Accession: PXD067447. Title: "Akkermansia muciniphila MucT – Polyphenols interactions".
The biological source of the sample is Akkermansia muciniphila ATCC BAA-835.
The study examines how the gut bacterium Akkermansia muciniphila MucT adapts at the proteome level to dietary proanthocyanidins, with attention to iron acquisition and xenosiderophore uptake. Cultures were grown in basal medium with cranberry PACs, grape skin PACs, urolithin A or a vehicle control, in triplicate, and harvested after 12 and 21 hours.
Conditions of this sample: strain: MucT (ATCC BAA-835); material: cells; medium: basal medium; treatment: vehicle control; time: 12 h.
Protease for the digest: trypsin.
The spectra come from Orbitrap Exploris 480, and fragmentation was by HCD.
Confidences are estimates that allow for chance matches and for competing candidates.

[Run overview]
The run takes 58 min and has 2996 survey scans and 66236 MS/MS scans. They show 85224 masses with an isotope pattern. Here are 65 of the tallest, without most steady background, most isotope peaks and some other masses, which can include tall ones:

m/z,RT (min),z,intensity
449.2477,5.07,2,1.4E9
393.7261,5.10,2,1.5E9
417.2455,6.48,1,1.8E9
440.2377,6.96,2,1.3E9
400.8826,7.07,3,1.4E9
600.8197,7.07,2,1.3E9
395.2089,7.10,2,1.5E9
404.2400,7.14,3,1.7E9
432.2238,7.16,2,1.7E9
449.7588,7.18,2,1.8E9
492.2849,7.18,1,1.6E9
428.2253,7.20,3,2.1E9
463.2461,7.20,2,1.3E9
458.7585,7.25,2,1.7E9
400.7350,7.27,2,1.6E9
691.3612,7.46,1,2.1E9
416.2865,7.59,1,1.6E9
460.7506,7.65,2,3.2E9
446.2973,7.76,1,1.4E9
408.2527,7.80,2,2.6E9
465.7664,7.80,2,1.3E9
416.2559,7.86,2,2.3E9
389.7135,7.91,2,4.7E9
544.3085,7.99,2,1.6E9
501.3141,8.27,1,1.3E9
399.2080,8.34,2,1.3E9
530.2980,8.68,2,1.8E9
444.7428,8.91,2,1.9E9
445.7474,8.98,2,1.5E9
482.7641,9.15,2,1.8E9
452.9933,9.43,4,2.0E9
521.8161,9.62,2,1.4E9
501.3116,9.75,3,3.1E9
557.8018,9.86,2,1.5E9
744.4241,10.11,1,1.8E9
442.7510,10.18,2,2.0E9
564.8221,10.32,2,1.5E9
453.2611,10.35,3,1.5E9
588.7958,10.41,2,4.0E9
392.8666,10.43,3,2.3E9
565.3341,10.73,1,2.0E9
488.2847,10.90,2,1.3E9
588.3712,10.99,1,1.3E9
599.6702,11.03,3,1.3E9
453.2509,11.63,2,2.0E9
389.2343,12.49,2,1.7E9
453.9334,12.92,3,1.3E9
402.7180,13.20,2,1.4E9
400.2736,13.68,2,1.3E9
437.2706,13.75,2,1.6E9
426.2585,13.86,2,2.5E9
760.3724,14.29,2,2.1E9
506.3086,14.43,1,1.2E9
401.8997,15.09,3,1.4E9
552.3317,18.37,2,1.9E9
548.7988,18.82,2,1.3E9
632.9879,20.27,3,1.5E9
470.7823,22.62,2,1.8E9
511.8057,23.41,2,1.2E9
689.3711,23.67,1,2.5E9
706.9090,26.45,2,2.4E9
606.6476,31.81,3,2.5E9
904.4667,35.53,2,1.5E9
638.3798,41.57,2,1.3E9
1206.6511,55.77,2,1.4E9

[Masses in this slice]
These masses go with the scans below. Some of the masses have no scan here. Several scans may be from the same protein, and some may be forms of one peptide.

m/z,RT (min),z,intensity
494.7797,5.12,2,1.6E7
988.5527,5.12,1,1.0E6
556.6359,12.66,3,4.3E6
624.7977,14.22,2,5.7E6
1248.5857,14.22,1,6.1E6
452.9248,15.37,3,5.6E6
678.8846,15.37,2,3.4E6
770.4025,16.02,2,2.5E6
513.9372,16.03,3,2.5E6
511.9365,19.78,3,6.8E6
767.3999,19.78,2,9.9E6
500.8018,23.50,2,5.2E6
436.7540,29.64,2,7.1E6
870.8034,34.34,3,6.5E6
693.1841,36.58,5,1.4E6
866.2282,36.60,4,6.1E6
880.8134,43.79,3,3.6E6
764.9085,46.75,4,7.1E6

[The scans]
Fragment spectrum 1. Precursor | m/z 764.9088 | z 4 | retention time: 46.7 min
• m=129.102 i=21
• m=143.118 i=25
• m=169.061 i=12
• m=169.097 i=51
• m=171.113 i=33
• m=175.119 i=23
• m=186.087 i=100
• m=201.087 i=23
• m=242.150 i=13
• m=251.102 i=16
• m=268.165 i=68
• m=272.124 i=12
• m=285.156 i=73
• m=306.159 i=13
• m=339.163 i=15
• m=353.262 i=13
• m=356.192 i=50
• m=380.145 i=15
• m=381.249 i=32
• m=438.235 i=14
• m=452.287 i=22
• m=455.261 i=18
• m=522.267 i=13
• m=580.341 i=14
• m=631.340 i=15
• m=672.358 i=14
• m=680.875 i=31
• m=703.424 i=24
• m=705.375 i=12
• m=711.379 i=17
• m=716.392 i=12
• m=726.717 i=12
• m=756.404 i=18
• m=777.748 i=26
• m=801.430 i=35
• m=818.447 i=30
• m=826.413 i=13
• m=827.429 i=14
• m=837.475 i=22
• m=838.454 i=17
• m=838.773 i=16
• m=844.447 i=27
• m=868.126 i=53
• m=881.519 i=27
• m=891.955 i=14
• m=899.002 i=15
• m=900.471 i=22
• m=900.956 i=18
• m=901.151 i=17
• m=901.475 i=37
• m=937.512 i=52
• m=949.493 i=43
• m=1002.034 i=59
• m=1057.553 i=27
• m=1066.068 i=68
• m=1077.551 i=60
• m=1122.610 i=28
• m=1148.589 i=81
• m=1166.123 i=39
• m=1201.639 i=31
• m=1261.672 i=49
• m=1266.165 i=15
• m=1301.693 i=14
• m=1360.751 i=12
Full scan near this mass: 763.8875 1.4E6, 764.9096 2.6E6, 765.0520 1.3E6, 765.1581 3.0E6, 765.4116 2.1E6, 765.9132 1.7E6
Peptide candidates: {"ANVAVAEASLQEAEASLKQAEAALKKEMR": "very high, 99%"}
From: Efflux transporter, RND family, MFP subunit (Amuc_0102, B2ULQ3)
Peak identities: y1 at 175.12, y2 at 306.16, y15 2+ at 837.48, y17 2+ at 937.51, y18 2+ at 1002.03, y19 2+ at 1066.07, y20 2+ at 1122.61, y21 2+ at 1166.12, y21 3+ at 777.75, y22 2+ at 1201.64, y22 3+ at 801.43, y23 2+ at 1266.17, y23 3+ at 844.45, y24 2+ at 1301.69, y24 3+ at 868.13, y25 3+ at 901.15, b2 at 186.09, b3 at 285.16, b4 at 356.19, b5 at 455.26, b18 2+ at 891.96, y19-NH3 2+ at 1057.55, b2-NH3 at 169.06, b4-NH3 at 339.16, b5-NH3 at 438.24, int. VA-CO at 143.12, int. VA at 171.11, int. AE at 201.09, int. LQ at 242.15, int. AEA at 272.12

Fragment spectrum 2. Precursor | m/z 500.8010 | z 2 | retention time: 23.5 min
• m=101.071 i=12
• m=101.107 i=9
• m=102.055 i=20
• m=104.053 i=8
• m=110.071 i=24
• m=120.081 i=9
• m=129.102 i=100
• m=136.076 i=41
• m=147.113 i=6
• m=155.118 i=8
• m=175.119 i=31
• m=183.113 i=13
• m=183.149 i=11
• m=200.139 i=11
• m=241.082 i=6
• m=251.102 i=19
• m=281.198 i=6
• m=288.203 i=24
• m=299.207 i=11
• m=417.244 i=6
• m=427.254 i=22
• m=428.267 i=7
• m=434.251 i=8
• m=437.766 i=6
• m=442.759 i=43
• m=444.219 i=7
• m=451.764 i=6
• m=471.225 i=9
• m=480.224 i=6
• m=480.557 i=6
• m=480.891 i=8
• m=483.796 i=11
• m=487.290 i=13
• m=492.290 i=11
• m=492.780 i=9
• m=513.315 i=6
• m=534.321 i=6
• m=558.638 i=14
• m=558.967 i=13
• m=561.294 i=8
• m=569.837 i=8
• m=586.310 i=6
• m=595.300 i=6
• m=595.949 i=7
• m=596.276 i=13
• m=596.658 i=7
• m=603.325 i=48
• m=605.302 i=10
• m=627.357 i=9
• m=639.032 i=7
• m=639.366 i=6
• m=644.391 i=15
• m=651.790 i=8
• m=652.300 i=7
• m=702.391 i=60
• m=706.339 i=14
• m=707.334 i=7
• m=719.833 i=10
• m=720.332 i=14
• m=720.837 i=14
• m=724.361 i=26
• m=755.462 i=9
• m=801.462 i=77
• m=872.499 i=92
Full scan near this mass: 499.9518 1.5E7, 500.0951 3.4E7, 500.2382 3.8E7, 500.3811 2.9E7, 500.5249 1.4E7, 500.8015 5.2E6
Peptide candidates: {"KAVVWELR": "very high, 99%"}
From: Efflux transporter, RND family, MFP subunit (Amuc_0102, B2ULQ3)
Peak identities: y1 at 175.12, y2 at 288.20, y3 at 417.24, y4 at 603.33, y5 at 702.39, y6 at 801.46, y7 at 872.50, b2 at 200.14, b3 at 299.21, b2-NH3 at 183.11, b3-H2O at 281.20, a1 at 101.11, precursor-NH3 2+ at 492.29, immonium E at 102.06

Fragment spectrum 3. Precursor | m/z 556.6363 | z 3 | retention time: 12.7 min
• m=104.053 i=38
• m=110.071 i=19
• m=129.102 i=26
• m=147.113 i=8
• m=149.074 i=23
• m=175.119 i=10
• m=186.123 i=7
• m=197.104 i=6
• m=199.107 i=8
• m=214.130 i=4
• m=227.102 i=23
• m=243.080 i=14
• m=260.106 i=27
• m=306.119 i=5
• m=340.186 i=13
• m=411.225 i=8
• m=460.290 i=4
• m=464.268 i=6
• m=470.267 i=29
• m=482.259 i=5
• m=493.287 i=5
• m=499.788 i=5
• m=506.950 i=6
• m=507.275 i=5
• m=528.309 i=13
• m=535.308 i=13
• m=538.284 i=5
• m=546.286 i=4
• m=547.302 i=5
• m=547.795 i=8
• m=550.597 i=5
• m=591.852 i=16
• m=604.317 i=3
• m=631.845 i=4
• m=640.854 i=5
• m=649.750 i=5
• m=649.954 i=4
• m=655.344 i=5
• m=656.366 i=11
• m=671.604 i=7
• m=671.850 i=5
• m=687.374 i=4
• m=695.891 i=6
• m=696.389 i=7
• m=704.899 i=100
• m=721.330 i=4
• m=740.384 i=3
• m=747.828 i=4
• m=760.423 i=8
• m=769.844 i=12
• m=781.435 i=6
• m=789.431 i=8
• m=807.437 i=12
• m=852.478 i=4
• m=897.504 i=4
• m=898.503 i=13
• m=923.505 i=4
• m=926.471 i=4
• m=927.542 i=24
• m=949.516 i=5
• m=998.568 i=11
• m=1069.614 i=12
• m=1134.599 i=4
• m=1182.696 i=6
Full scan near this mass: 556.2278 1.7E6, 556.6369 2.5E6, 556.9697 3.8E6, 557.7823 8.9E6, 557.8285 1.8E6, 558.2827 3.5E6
Peptide candidates: {"MQPELAAPVRDGQKK": "very high, 99%"}
From: Efflux transporter, RND family, MFP subunit (Amuc_0102, B2ULQ3)
Peak identities: y1 at 147.11, y4 at 460.29, y8 at 927.54, y8 2+ at 464.27, y9 at 998.57, y9 2+ at 499.79, y10 at 1069.61, y10 2+ at 535.31, y11 at 1182.70, y11 2+ at 591.85, y12 2+ at 656.37, y13 2+ at 704.90, y13 3+ at 470.27, b2 at 260.11, b10 2+ at 547.30, y1-H2O at 129.10, y13-H2O 2+ at 695.89, y13-NH3 2+ at 696.39, y14-NH3 2+ at 760.42, b2-NH3 at 243.08, b10-H2O 2+ at 538.28, int. PE-CO at 199.11, int. PE at 227.10, int. PEL at 340.19, int. PELA at 411.23, int. PELAA at 482.26, immonium M at 104.05

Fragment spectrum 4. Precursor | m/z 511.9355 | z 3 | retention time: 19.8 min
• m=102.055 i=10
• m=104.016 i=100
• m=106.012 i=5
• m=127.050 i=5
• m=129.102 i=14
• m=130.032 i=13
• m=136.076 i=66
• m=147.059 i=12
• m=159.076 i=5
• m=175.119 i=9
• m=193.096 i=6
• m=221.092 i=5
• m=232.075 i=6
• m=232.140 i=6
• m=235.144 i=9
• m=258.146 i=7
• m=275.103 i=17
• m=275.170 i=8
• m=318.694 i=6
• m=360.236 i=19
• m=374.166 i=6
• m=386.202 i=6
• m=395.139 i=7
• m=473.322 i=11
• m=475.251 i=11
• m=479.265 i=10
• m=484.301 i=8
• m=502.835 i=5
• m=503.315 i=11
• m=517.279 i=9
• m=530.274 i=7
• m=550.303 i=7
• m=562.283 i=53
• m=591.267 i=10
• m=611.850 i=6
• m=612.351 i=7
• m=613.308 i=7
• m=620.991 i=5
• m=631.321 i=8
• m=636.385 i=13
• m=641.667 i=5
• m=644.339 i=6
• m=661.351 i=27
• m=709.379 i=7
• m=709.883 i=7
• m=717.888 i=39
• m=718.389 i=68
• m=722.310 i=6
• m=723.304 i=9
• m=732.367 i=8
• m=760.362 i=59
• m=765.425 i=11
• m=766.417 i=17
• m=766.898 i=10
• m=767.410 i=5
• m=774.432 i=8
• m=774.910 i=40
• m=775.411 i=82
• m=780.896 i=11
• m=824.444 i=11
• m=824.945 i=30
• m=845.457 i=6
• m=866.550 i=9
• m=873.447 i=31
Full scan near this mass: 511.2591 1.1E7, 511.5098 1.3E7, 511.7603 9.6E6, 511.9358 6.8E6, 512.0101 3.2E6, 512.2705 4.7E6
Peptide candidates: {"FRPETELVSAEQK": "very high, 99%"}
From: Efflux transporter, RND family, MFP subunit (Amuc_0102, B2ULQ3)
Peak identities: y2 at 275.17, y4 at 475.25, y5 at 562.28, y6 at 661.35, y7 at 774.43, b4 at 530.27, b5 at 631.32, b6 at 760.36, b7 at 873.45, y1-H2O at 129.10, y2-NH3 at 258.15, y3-H2O at 386.20, b5-H2O at 613.31, a6 at 732.37, a7 at 845.46, immonium E at 102.06

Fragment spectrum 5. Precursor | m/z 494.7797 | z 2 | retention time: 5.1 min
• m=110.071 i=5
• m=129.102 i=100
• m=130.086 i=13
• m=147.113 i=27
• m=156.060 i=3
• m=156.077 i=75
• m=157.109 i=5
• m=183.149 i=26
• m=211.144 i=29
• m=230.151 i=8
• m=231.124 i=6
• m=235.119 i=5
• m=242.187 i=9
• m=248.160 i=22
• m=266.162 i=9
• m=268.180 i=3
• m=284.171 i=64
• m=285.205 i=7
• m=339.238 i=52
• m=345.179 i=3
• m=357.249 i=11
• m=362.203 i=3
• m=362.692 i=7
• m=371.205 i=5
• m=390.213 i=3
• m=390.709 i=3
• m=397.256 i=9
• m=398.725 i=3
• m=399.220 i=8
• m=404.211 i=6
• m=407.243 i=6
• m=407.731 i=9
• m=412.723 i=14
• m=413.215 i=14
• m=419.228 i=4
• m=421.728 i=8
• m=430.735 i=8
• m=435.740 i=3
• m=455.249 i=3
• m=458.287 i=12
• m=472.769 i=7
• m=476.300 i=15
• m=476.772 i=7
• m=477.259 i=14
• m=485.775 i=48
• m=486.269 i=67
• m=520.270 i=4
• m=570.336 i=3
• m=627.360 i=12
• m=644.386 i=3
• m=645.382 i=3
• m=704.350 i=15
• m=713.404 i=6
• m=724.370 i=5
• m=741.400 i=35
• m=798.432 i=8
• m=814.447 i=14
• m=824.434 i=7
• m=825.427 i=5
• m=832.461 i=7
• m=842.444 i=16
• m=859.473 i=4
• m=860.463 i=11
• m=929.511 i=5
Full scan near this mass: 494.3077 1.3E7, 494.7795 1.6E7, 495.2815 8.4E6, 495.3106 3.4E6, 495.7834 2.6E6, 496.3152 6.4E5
Peptide candidates: {"RKPSTGNTK": "very high, 99%"}
From: Efflux transporter, RND family, MFP subunit (Amuc_0102, B2ULQ3)
Peak identities: y1 at 147.11, y2 at 248.16, y3 at 362.20, y4 at 419.23, y5 at 520.27, y7 at 704.35, y8 at 832.46, b2 at 285.21, b5 at 570.34, b6 at 627.36, b7 at 741.40, b7 2+ at 371.21, b8 at 842.44, b8 2+ at 421.73, y1-H2O at 129.10, y1-NH3 at 130.09, y2-H2O at 230.15, y3-NH3 at 345.18, y8-H2O at 814.45, y8-H2O 2+ at 407.73, b2-NH3 at 268.18, b7-NH3 at 724.37, b7-NH3 2+ at 362.69, b8-H2O at 824.43, b8-NH3 at 825.43, b8-H2O 2+ at 412.72, b8-NH3 2+ at 413.22, a7 at 713.40, precursor-H2O 2+ at 485.78, precursor-NH3 2+ at 486.27

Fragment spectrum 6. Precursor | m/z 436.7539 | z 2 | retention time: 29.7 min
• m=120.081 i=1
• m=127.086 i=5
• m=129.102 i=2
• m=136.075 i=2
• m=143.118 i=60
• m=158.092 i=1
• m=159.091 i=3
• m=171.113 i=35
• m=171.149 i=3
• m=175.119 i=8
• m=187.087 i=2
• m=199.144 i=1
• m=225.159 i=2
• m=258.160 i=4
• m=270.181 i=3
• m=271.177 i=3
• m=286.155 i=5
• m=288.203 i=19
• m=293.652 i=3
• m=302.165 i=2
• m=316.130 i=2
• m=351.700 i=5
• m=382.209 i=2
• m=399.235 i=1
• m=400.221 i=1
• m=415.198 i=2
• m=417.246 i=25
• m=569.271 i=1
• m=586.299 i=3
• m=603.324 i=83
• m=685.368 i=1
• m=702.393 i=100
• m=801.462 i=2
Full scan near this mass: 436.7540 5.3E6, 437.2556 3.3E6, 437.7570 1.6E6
Relative to scan 2, the neutral mass is about 128.09 Da lighter. Recurring here: that scan's y1, y2, y3, y4, y5 and y6. Moved by the same mass: scan 2's b3 to 171.11 (b2 here).
Peptide candidates: {"AVVWELR": "very high, 99%"}
From: Efflux transporter, RND family, MFP subunit (Amuc_0102, B2ULQ3)
Peak identities: y1 at 175.12, y2 at 288.20, y3 at 417.25, y4 at 603.32, y4 2+ at 302.17, y5 at 702.39, y5 2+ at 351.70, y6 at 801.46, b2 at 171.11, b3 at 270.18, y1-NH3 at 158.09, y2-NH3 at 271.18, y3-H2O at 399.24, y3-NH3 at 400.22, y4-NH3 at 586.30, y4-NH3 2+ at 293.65, y5-NH3 at 685.37, a2 at 143.12, int. VV-CO at 171.15, int. VV at 199.14, int. VW-CO at 258.16, int. VW at 286.16, int. WE at 316.13, int. VWE at 415.20, immonium W at 159.09

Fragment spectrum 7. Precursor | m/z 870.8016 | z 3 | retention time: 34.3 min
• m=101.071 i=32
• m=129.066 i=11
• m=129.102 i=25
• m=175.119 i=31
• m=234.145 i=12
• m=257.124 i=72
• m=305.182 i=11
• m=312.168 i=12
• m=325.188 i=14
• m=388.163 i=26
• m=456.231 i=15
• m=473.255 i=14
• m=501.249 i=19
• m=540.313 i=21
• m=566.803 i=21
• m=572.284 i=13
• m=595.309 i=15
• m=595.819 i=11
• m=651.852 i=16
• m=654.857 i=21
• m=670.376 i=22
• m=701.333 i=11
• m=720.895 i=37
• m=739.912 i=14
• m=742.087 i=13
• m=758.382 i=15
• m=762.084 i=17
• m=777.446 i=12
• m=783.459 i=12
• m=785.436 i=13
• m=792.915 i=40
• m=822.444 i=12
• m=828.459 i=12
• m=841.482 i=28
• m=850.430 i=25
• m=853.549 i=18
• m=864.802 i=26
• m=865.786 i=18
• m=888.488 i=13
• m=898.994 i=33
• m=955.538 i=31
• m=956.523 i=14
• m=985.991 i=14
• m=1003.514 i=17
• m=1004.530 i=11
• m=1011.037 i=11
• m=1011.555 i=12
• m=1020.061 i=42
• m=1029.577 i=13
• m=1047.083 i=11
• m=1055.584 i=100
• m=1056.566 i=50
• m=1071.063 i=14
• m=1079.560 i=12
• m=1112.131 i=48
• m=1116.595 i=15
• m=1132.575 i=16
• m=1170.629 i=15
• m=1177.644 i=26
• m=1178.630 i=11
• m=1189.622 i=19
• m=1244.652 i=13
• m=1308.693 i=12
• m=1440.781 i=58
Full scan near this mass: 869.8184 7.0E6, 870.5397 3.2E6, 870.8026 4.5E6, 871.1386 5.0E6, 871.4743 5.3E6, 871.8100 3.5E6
Peptide candidates: {"AGQMLAEIDKLPVQLDVQRAEASK": "very high, 99%"}
From: Efflux transporter, RND family, MFP subunit (Amuc_0102, B2ULQ3)
Peak identities: y2 at 234.15, y3 at 305.18, y8 at 888.49, y9 at 1003.51, y10 at 1116.60, y11 at 1244.65, y13 at 1440.78, y13 2+ at 720.90, y15 2+ at 841.48, y16 2+ at 898.99, y17 2+ at 955.54, y18 2+ at 1020.06, y19 2+ at 1055.58, y20 2+ at 1112.13, y21 2+ at 1177.64, b2 at 129.07, b3 at 257.12, b4 at 388.16, b5 at 501.25, b6 at 572.28, b7 at 701.33, b11 at 1170.63, y1-H2O at 129.10, y18-NH3 2+ at 1011.56, a2 at 101.07, a5 at 473.26, precursor-H2O 3+ at 864.80, int. PVQ at 325.19

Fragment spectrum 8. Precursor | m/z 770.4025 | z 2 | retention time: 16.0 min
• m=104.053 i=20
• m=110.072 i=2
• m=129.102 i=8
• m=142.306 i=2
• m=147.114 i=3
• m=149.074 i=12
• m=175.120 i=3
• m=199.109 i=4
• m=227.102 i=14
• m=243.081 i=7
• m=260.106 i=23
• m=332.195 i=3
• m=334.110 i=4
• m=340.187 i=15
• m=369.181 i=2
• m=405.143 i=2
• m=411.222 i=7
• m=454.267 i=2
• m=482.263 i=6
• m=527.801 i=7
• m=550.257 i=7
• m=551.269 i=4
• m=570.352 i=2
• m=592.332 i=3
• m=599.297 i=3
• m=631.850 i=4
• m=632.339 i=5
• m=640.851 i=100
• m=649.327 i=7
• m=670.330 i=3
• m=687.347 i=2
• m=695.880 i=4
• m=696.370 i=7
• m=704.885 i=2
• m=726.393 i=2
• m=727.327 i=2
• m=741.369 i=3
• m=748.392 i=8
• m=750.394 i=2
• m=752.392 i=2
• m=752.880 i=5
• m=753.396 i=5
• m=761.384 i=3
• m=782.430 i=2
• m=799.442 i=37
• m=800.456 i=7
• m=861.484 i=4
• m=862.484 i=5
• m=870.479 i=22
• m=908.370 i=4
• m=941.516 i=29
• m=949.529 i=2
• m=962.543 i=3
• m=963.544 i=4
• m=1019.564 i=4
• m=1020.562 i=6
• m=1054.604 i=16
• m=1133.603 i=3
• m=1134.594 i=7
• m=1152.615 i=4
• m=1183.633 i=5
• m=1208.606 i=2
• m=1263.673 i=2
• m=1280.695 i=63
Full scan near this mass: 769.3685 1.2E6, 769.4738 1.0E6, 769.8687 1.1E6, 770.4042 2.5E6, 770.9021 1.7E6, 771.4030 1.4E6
Against scan 3, this peptide measures about 128.10 Da lighter. Shared peaks include scan 3's b2 and y1. Moved by the same mass: scan 3's y4 to 332.20 (y3 here), y8 to 799.44 (y7 here), y9 to 870.48 (y8 here), y10 to 941.52 (y9 here), y11 to 1054.60 (y10 here).
Peptide candidates: {"MQPELAAPVRDGQK": "very high, 99%"}
From: Efflux transporter, RND family, MFP subunit (Amuc_0102, B2ULQ3)
Peak identities: y1 at 147.11, y3 at 332.20, y7 at 799.44, y8 at 870.48, y9 at 941.52, y10 at 1054.60, y10 2+ at 527.80, y11 at 1183.63, y11 2+ at 592.33, y12 at 1280.70, y12 2+ at 640.85, y13 2+ at 704.89, b2 at 260.11, b5 at 599.30, b6 at 670.33, b7 at 741.37, b11 at 1208.61, y1-H2O at 129.10, y7-NH3 at 782.43, y12-NH3 at 1263.67, y12-H2O 2+ at 631.85, y12-NH3 2+ at 632.34, y13-H2O 2+ at 695.88, y13-NH3 2+ at 696.37, b2-NH3 at 243.08, precursor-H2O 2+ at 761.38, int. PE-CO at 199.11, int. PE at 227.10, int. PEL at 340.19, int. PELA at 411.22, int. PELAA at 482.26, immonium M at 104.05

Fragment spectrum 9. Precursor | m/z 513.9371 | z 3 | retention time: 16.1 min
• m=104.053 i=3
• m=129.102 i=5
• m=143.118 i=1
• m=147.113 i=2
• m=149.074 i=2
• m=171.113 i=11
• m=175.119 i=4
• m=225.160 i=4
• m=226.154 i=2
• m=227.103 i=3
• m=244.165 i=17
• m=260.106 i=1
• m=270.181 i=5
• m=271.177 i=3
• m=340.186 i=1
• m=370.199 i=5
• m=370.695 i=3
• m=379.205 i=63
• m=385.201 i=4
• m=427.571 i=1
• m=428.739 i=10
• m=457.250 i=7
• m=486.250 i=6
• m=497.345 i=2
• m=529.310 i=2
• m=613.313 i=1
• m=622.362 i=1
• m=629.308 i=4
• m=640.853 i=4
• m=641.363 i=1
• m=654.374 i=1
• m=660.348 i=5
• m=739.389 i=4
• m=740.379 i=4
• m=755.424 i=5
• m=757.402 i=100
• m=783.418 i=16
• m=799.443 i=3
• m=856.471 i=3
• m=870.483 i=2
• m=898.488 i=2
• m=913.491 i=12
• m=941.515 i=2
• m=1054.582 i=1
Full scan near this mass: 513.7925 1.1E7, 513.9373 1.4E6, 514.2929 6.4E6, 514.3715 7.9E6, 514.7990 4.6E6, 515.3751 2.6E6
Same neutral mass as scan 8, at another charge and at about the same time. Shared peaks include scan 8's b2, y1, y7, y8, y9 and y12 2+.
Peptide candidates: {"MQPELAAPVRDGQK": "high, 90%"}
From: Efflux transporter, RND family, MFP subunit (Amuc_0102, B2ULQ3)
Peak identities: y1 at 147.11, y7 at 799.44, y8 at 870.48, y9 at 941.52, y12 2+ at 640.85, y12 3+ at 427.57, b2 at 260.11, y1-H2O at 129.10, immonium M at 104.05

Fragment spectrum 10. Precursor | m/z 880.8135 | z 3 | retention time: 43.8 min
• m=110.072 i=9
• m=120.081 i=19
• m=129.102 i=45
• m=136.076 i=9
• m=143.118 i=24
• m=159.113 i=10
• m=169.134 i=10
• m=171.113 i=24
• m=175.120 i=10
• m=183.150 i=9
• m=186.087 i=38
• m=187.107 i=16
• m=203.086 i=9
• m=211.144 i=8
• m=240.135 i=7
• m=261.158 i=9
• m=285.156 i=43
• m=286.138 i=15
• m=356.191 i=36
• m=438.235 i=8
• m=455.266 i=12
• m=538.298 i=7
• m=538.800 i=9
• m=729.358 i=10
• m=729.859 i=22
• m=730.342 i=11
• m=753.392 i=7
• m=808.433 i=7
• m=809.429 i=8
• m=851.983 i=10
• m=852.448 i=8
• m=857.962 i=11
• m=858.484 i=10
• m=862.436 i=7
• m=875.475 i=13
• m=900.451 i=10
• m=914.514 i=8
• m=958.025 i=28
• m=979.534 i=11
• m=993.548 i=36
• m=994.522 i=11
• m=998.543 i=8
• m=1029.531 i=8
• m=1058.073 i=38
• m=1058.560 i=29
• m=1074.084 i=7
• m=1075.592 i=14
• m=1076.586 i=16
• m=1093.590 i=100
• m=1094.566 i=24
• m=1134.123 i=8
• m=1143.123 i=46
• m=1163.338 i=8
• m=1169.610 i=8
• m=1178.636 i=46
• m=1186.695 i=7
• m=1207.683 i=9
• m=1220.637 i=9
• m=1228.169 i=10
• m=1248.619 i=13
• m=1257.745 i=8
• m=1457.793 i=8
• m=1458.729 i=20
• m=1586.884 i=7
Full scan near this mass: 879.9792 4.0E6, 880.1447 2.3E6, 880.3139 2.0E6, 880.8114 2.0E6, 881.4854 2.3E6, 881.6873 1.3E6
Against scan 1, the neutral mass is about 416.19 Da lighter. The peaks in common include scan 1's b2, b3, b4 and b5. Moved by the same mass, divided by the ion's charge: that scan's y19 2+ to 857.96 (y16 2+ here), y20 2+ to 914.51 (y17 2+ here), y21 2+ to 958.03 (y18 2+ here), y22 2+ to 993.55 (y19 2+ here), y23 2+ to 1058.07 (y20 2+ here).
Peptide candidates: {"ANVAVAEASLQEAEASLKQAEAALKK": "high, 90%"}
From: Efflux transporter, RND family, MFP subunit (Amuc_0102, B2ULQ3)
Peak identities: y11 at 1186.70, y12 at 1257.75, y15 at 1586.88, y16 2+ at 857.96, y17 2+ at 914.51, y18 2+ at 958.03, y19 2+ at 993.55, y20 2+ at 1058.07, y21 2+ at 1093.59, y22 2+ at 1143.12, y23 2+ at 1178.64, y24 2+ at 1228.17, b2 at 186.09, b3 at 285.16, b4 at 356.19, b5 at 455.27, y1-H2O at 129.10, y22-H2O 2+ at 1134.12, b5-NH3 at 438.24, int. VA-CO at 143.12, int. VA at 171.11

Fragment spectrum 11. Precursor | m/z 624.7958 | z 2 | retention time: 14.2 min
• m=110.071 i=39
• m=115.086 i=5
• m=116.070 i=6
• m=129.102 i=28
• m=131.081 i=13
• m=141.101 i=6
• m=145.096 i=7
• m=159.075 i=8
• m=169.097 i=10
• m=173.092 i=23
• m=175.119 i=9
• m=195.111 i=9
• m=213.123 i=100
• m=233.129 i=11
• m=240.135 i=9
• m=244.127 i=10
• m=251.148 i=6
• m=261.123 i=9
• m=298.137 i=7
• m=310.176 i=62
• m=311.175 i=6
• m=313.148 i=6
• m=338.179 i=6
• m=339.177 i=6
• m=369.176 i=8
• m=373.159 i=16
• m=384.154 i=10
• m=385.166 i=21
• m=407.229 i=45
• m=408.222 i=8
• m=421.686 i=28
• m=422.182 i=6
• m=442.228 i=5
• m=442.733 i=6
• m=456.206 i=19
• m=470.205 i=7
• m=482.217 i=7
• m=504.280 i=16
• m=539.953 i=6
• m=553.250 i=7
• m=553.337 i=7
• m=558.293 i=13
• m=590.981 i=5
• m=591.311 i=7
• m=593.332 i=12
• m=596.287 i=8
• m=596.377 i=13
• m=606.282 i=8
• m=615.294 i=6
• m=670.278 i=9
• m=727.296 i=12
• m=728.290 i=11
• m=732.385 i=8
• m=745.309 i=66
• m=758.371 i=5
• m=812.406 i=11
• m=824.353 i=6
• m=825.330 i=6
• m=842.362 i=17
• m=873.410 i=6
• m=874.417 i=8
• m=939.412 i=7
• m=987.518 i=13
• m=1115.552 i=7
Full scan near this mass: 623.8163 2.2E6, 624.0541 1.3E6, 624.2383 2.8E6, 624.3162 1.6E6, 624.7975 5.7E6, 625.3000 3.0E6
Peptide candidates: {"TAASAGNDGPPPPP": "very high, 99%"}
From: Efflux transporter, RND family, MFP subunit (Amuc_0102, B2ULQ3)
Peak identities: y1 at 116.07, y2 at 213.12, y3 at 310.18, y4 at 407.23, y5 at 504.28, b2 at 173.09, b3 at 244.13, b9 at 745.31, b10 at 842.36, b11 at 939.41, y2-H2O at 195.11, b4-H2O at 313.15, b8-H2O at 670.28, b9-H2O at 727.30, b9-NH3 at 728.29, b10-H2O at 824.35, b10-NH3 at 825.33, a2 at 145.10, int. AS-CO at 131.08, int. AS at 159.08

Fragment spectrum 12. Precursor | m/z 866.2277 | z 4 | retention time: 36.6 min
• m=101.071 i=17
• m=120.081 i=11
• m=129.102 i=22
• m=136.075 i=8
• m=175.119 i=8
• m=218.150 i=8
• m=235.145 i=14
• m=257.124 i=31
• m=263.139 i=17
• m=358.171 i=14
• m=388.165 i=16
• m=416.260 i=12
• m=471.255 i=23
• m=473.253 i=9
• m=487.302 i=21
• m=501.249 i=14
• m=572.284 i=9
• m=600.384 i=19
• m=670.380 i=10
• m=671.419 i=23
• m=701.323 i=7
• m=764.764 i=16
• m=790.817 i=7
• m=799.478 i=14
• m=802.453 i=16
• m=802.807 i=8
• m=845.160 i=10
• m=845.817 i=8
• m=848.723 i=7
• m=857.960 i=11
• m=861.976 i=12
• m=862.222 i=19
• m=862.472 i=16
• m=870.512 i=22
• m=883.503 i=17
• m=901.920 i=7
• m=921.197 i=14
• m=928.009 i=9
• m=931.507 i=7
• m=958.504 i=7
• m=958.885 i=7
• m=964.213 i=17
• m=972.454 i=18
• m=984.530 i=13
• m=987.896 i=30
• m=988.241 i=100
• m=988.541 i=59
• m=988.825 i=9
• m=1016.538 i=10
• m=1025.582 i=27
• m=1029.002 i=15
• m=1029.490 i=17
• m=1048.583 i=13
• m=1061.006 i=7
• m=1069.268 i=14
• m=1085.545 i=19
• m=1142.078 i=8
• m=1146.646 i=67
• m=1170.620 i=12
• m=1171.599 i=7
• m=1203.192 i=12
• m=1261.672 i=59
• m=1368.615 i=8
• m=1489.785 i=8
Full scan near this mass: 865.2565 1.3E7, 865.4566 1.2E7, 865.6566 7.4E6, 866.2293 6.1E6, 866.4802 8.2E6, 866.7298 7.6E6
Against scan 7, this peptide measures about 851.50 Da heavier. Shared peaks include scan 7's b3, b4, b5, b6, b7 and b11. Shifted by that mass, divided by the ion's charge: that scan's y13 2+ to 1146.65 (y22 2+ here).
Peptide candidates: {"AGQMLAEIDKLPVQLDVQRAEASKAQAIAGIAR": "very high, 99%"}
From: Efflux transporter, RND family, MFP subunit (Amuc_0102, B2ULQ3)
Peak identities: y1 at 175.12, y4 at 416.26, y5 at 487.30, y6 at 600.38, y7 at 671.42, y8 at 799.48, y9 at 870.51, y18 2+ at 928.01, y20 2+ at 1048.58, y22 2+ at 1146.65, y22 3+ at 764.76, y23 2+ at 1203.19, y23 3+ at 802.45, y24 3+ at 845.16, y25 3+ at 883.50, y26 3+ at 921.20, y27 3+ at 964.21, y28 3+ at 987.90, y29 3+ at 1025.58, y30 3+ at 1069.27, b3 at 257.12, b4 at 388.17, b5 at 501.25, b6 at 572.28, b7 at 701.32, b11 at 1170.62, y14-NH3 2+ at 670.38, a2 at 101.07, a5 at 473.25, precursor-NH3 4+ at 861.98, precursor-NH3 4+ 13C at 862.22, precursor-NH3 4+ 13C2 at 862.47
Likely co-fragmented peptide: NKDIPLNVAYAMLNR (2+, m/z 866.47): b3 at 358.17, b4 at 471.26, y11 at 1261.67, y13 at 1489.79

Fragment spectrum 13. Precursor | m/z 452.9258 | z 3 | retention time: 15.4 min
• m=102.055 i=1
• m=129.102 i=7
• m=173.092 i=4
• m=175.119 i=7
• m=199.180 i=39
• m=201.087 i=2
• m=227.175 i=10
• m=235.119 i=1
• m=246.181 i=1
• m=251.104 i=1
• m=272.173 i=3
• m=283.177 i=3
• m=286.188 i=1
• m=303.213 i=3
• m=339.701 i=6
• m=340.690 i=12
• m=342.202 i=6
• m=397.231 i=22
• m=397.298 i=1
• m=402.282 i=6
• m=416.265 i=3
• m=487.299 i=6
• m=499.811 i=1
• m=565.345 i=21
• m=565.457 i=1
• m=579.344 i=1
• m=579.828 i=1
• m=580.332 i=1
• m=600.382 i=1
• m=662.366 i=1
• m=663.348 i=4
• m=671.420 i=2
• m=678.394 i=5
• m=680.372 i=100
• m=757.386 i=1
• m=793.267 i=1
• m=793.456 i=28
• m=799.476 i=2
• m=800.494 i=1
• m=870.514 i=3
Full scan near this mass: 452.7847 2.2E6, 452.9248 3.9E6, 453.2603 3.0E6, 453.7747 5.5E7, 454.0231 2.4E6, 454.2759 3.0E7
Against scan 12, the neutral mass is about 2105.13 Da lighter. Recurring here: scan 12's y1, y4, y5, y6, y7, y8 and y9.
Peptide candidates: {"AEASKAQAIAGIAR": "high, 90%"}
From: Efflux transporter, RND family, MFP subunit (Amuc_0102, B2ULQ3)
Peak identities: y1 at 175.12, y4 at 416.27, y5 at 487.30, y6 at 600.38, y7 at 671.42, y8 at 799.48, y9 at 870.51, y10 2+ at 499.81, b2 at 201.09, b8 at 757.39, a2 at 173.09, immonium E at 102.06
Likely co-fragmented peptide: LLDYVKR (2+, m/z 453.77): b2 at 227.18, y2 at 303.21, b3 at 342.20, y3 at 402.28, y4 at 565.35, y5 at 680.37, y6 at 793.46

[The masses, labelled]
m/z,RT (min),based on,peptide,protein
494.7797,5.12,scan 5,RKPSTGNTK,"Efflux transporter, RND family, MFP subunit (B2ULQ3)"
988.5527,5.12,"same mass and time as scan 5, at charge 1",RKPSTGNTK,"Efflux transporter, RND family, MFP subunit (B2ULQ3)"
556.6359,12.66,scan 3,MQPELAAPVRDGQKK,"Efflux transporter, RND family, MFP subunit (B2ULQ3)"
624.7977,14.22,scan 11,TAASAGNDGPPPPP,"Efflux transporter, RND family, MFP subunit (B2ULQ3)"
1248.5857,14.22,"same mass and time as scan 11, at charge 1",TAASAGNDGPPPPP,"Efflux transporter, RND family, MFP subunit (B2ULQ3)"
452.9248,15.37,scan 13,AEASKAQAIAGIAR,"Efflux transporter, RND family, MFP subunit (B2ULQ3)"
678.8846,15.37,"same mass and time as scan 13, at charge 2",AEASKAQAIAGIAR,"Efflux transporter, RND family, MFP subunit (B2ULQ3)"
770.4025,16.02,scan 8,MQPELAAPVRDGQK,"Efflux transporter, RND family, MFP subunit (B2ULQ3)"
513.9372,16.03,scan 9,MQPELAAPVRDGQK,"Efflux transporter, RND family, MFP subunit (B2ULQ3)"
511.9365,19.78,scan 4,FRPETELVSAEQK,"Efflux transporter, RND family, MFP subunit (B2ULQ3)"
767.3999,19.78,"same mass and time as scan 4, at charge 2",FRPETELVSAEQK,"Efflux transporter, RND family, MFP subunit (B2ULQ3)"
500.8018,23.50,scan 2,KAVVWELR,"Efflux transporter, RND family, MFP subunit (B2ULQ3)"
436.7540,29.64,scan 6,AVVWELR,"Efflux transporter, RND family, MFP subunit (B2ULQ3)"
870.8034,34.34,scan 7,AGQMLAEIDKLPVQLDVQRAEASK,"Efflux transporter, RND family, MFP subunit (B2ULQ3)"
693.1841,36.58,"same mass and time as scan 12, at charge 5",AGQMLAEIDKLPVQLDVQRAEASKAQAIAGIAR,"Efflux transporter, RND family, MFP subunit (B2ULQ3)"
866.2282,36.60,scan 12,AGQMLAEIDKLPVQLDVQRAEASKAQAIAGIAR,"Efflux transporter, RND family, MFP subunit (B2ULQ3)"
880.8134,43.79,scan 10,ANVAVAEASLQEAEASLKQAEAALKK,"Efflux transporter, RND family, MFP subunit (B2ULQ3)"
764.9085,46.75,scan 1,ANVAVAEASLQEAEASLKQAEAALKKEMR,"Efflux transporter, RND family, MFP subunit (B2ULQ3)"

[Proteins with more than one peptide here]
- Scans 1, 2, 3, 4, 5, 6, 7, 8, 9, 10, 11, 12 and 13: 12 peptides of Efflux transporter, RND family, MFP subunit (Amuc_0102, B2ULQ3). These scans cover residues 90-122, 170-198, 336-348, 354-376 and 443-465 of its 465 residues.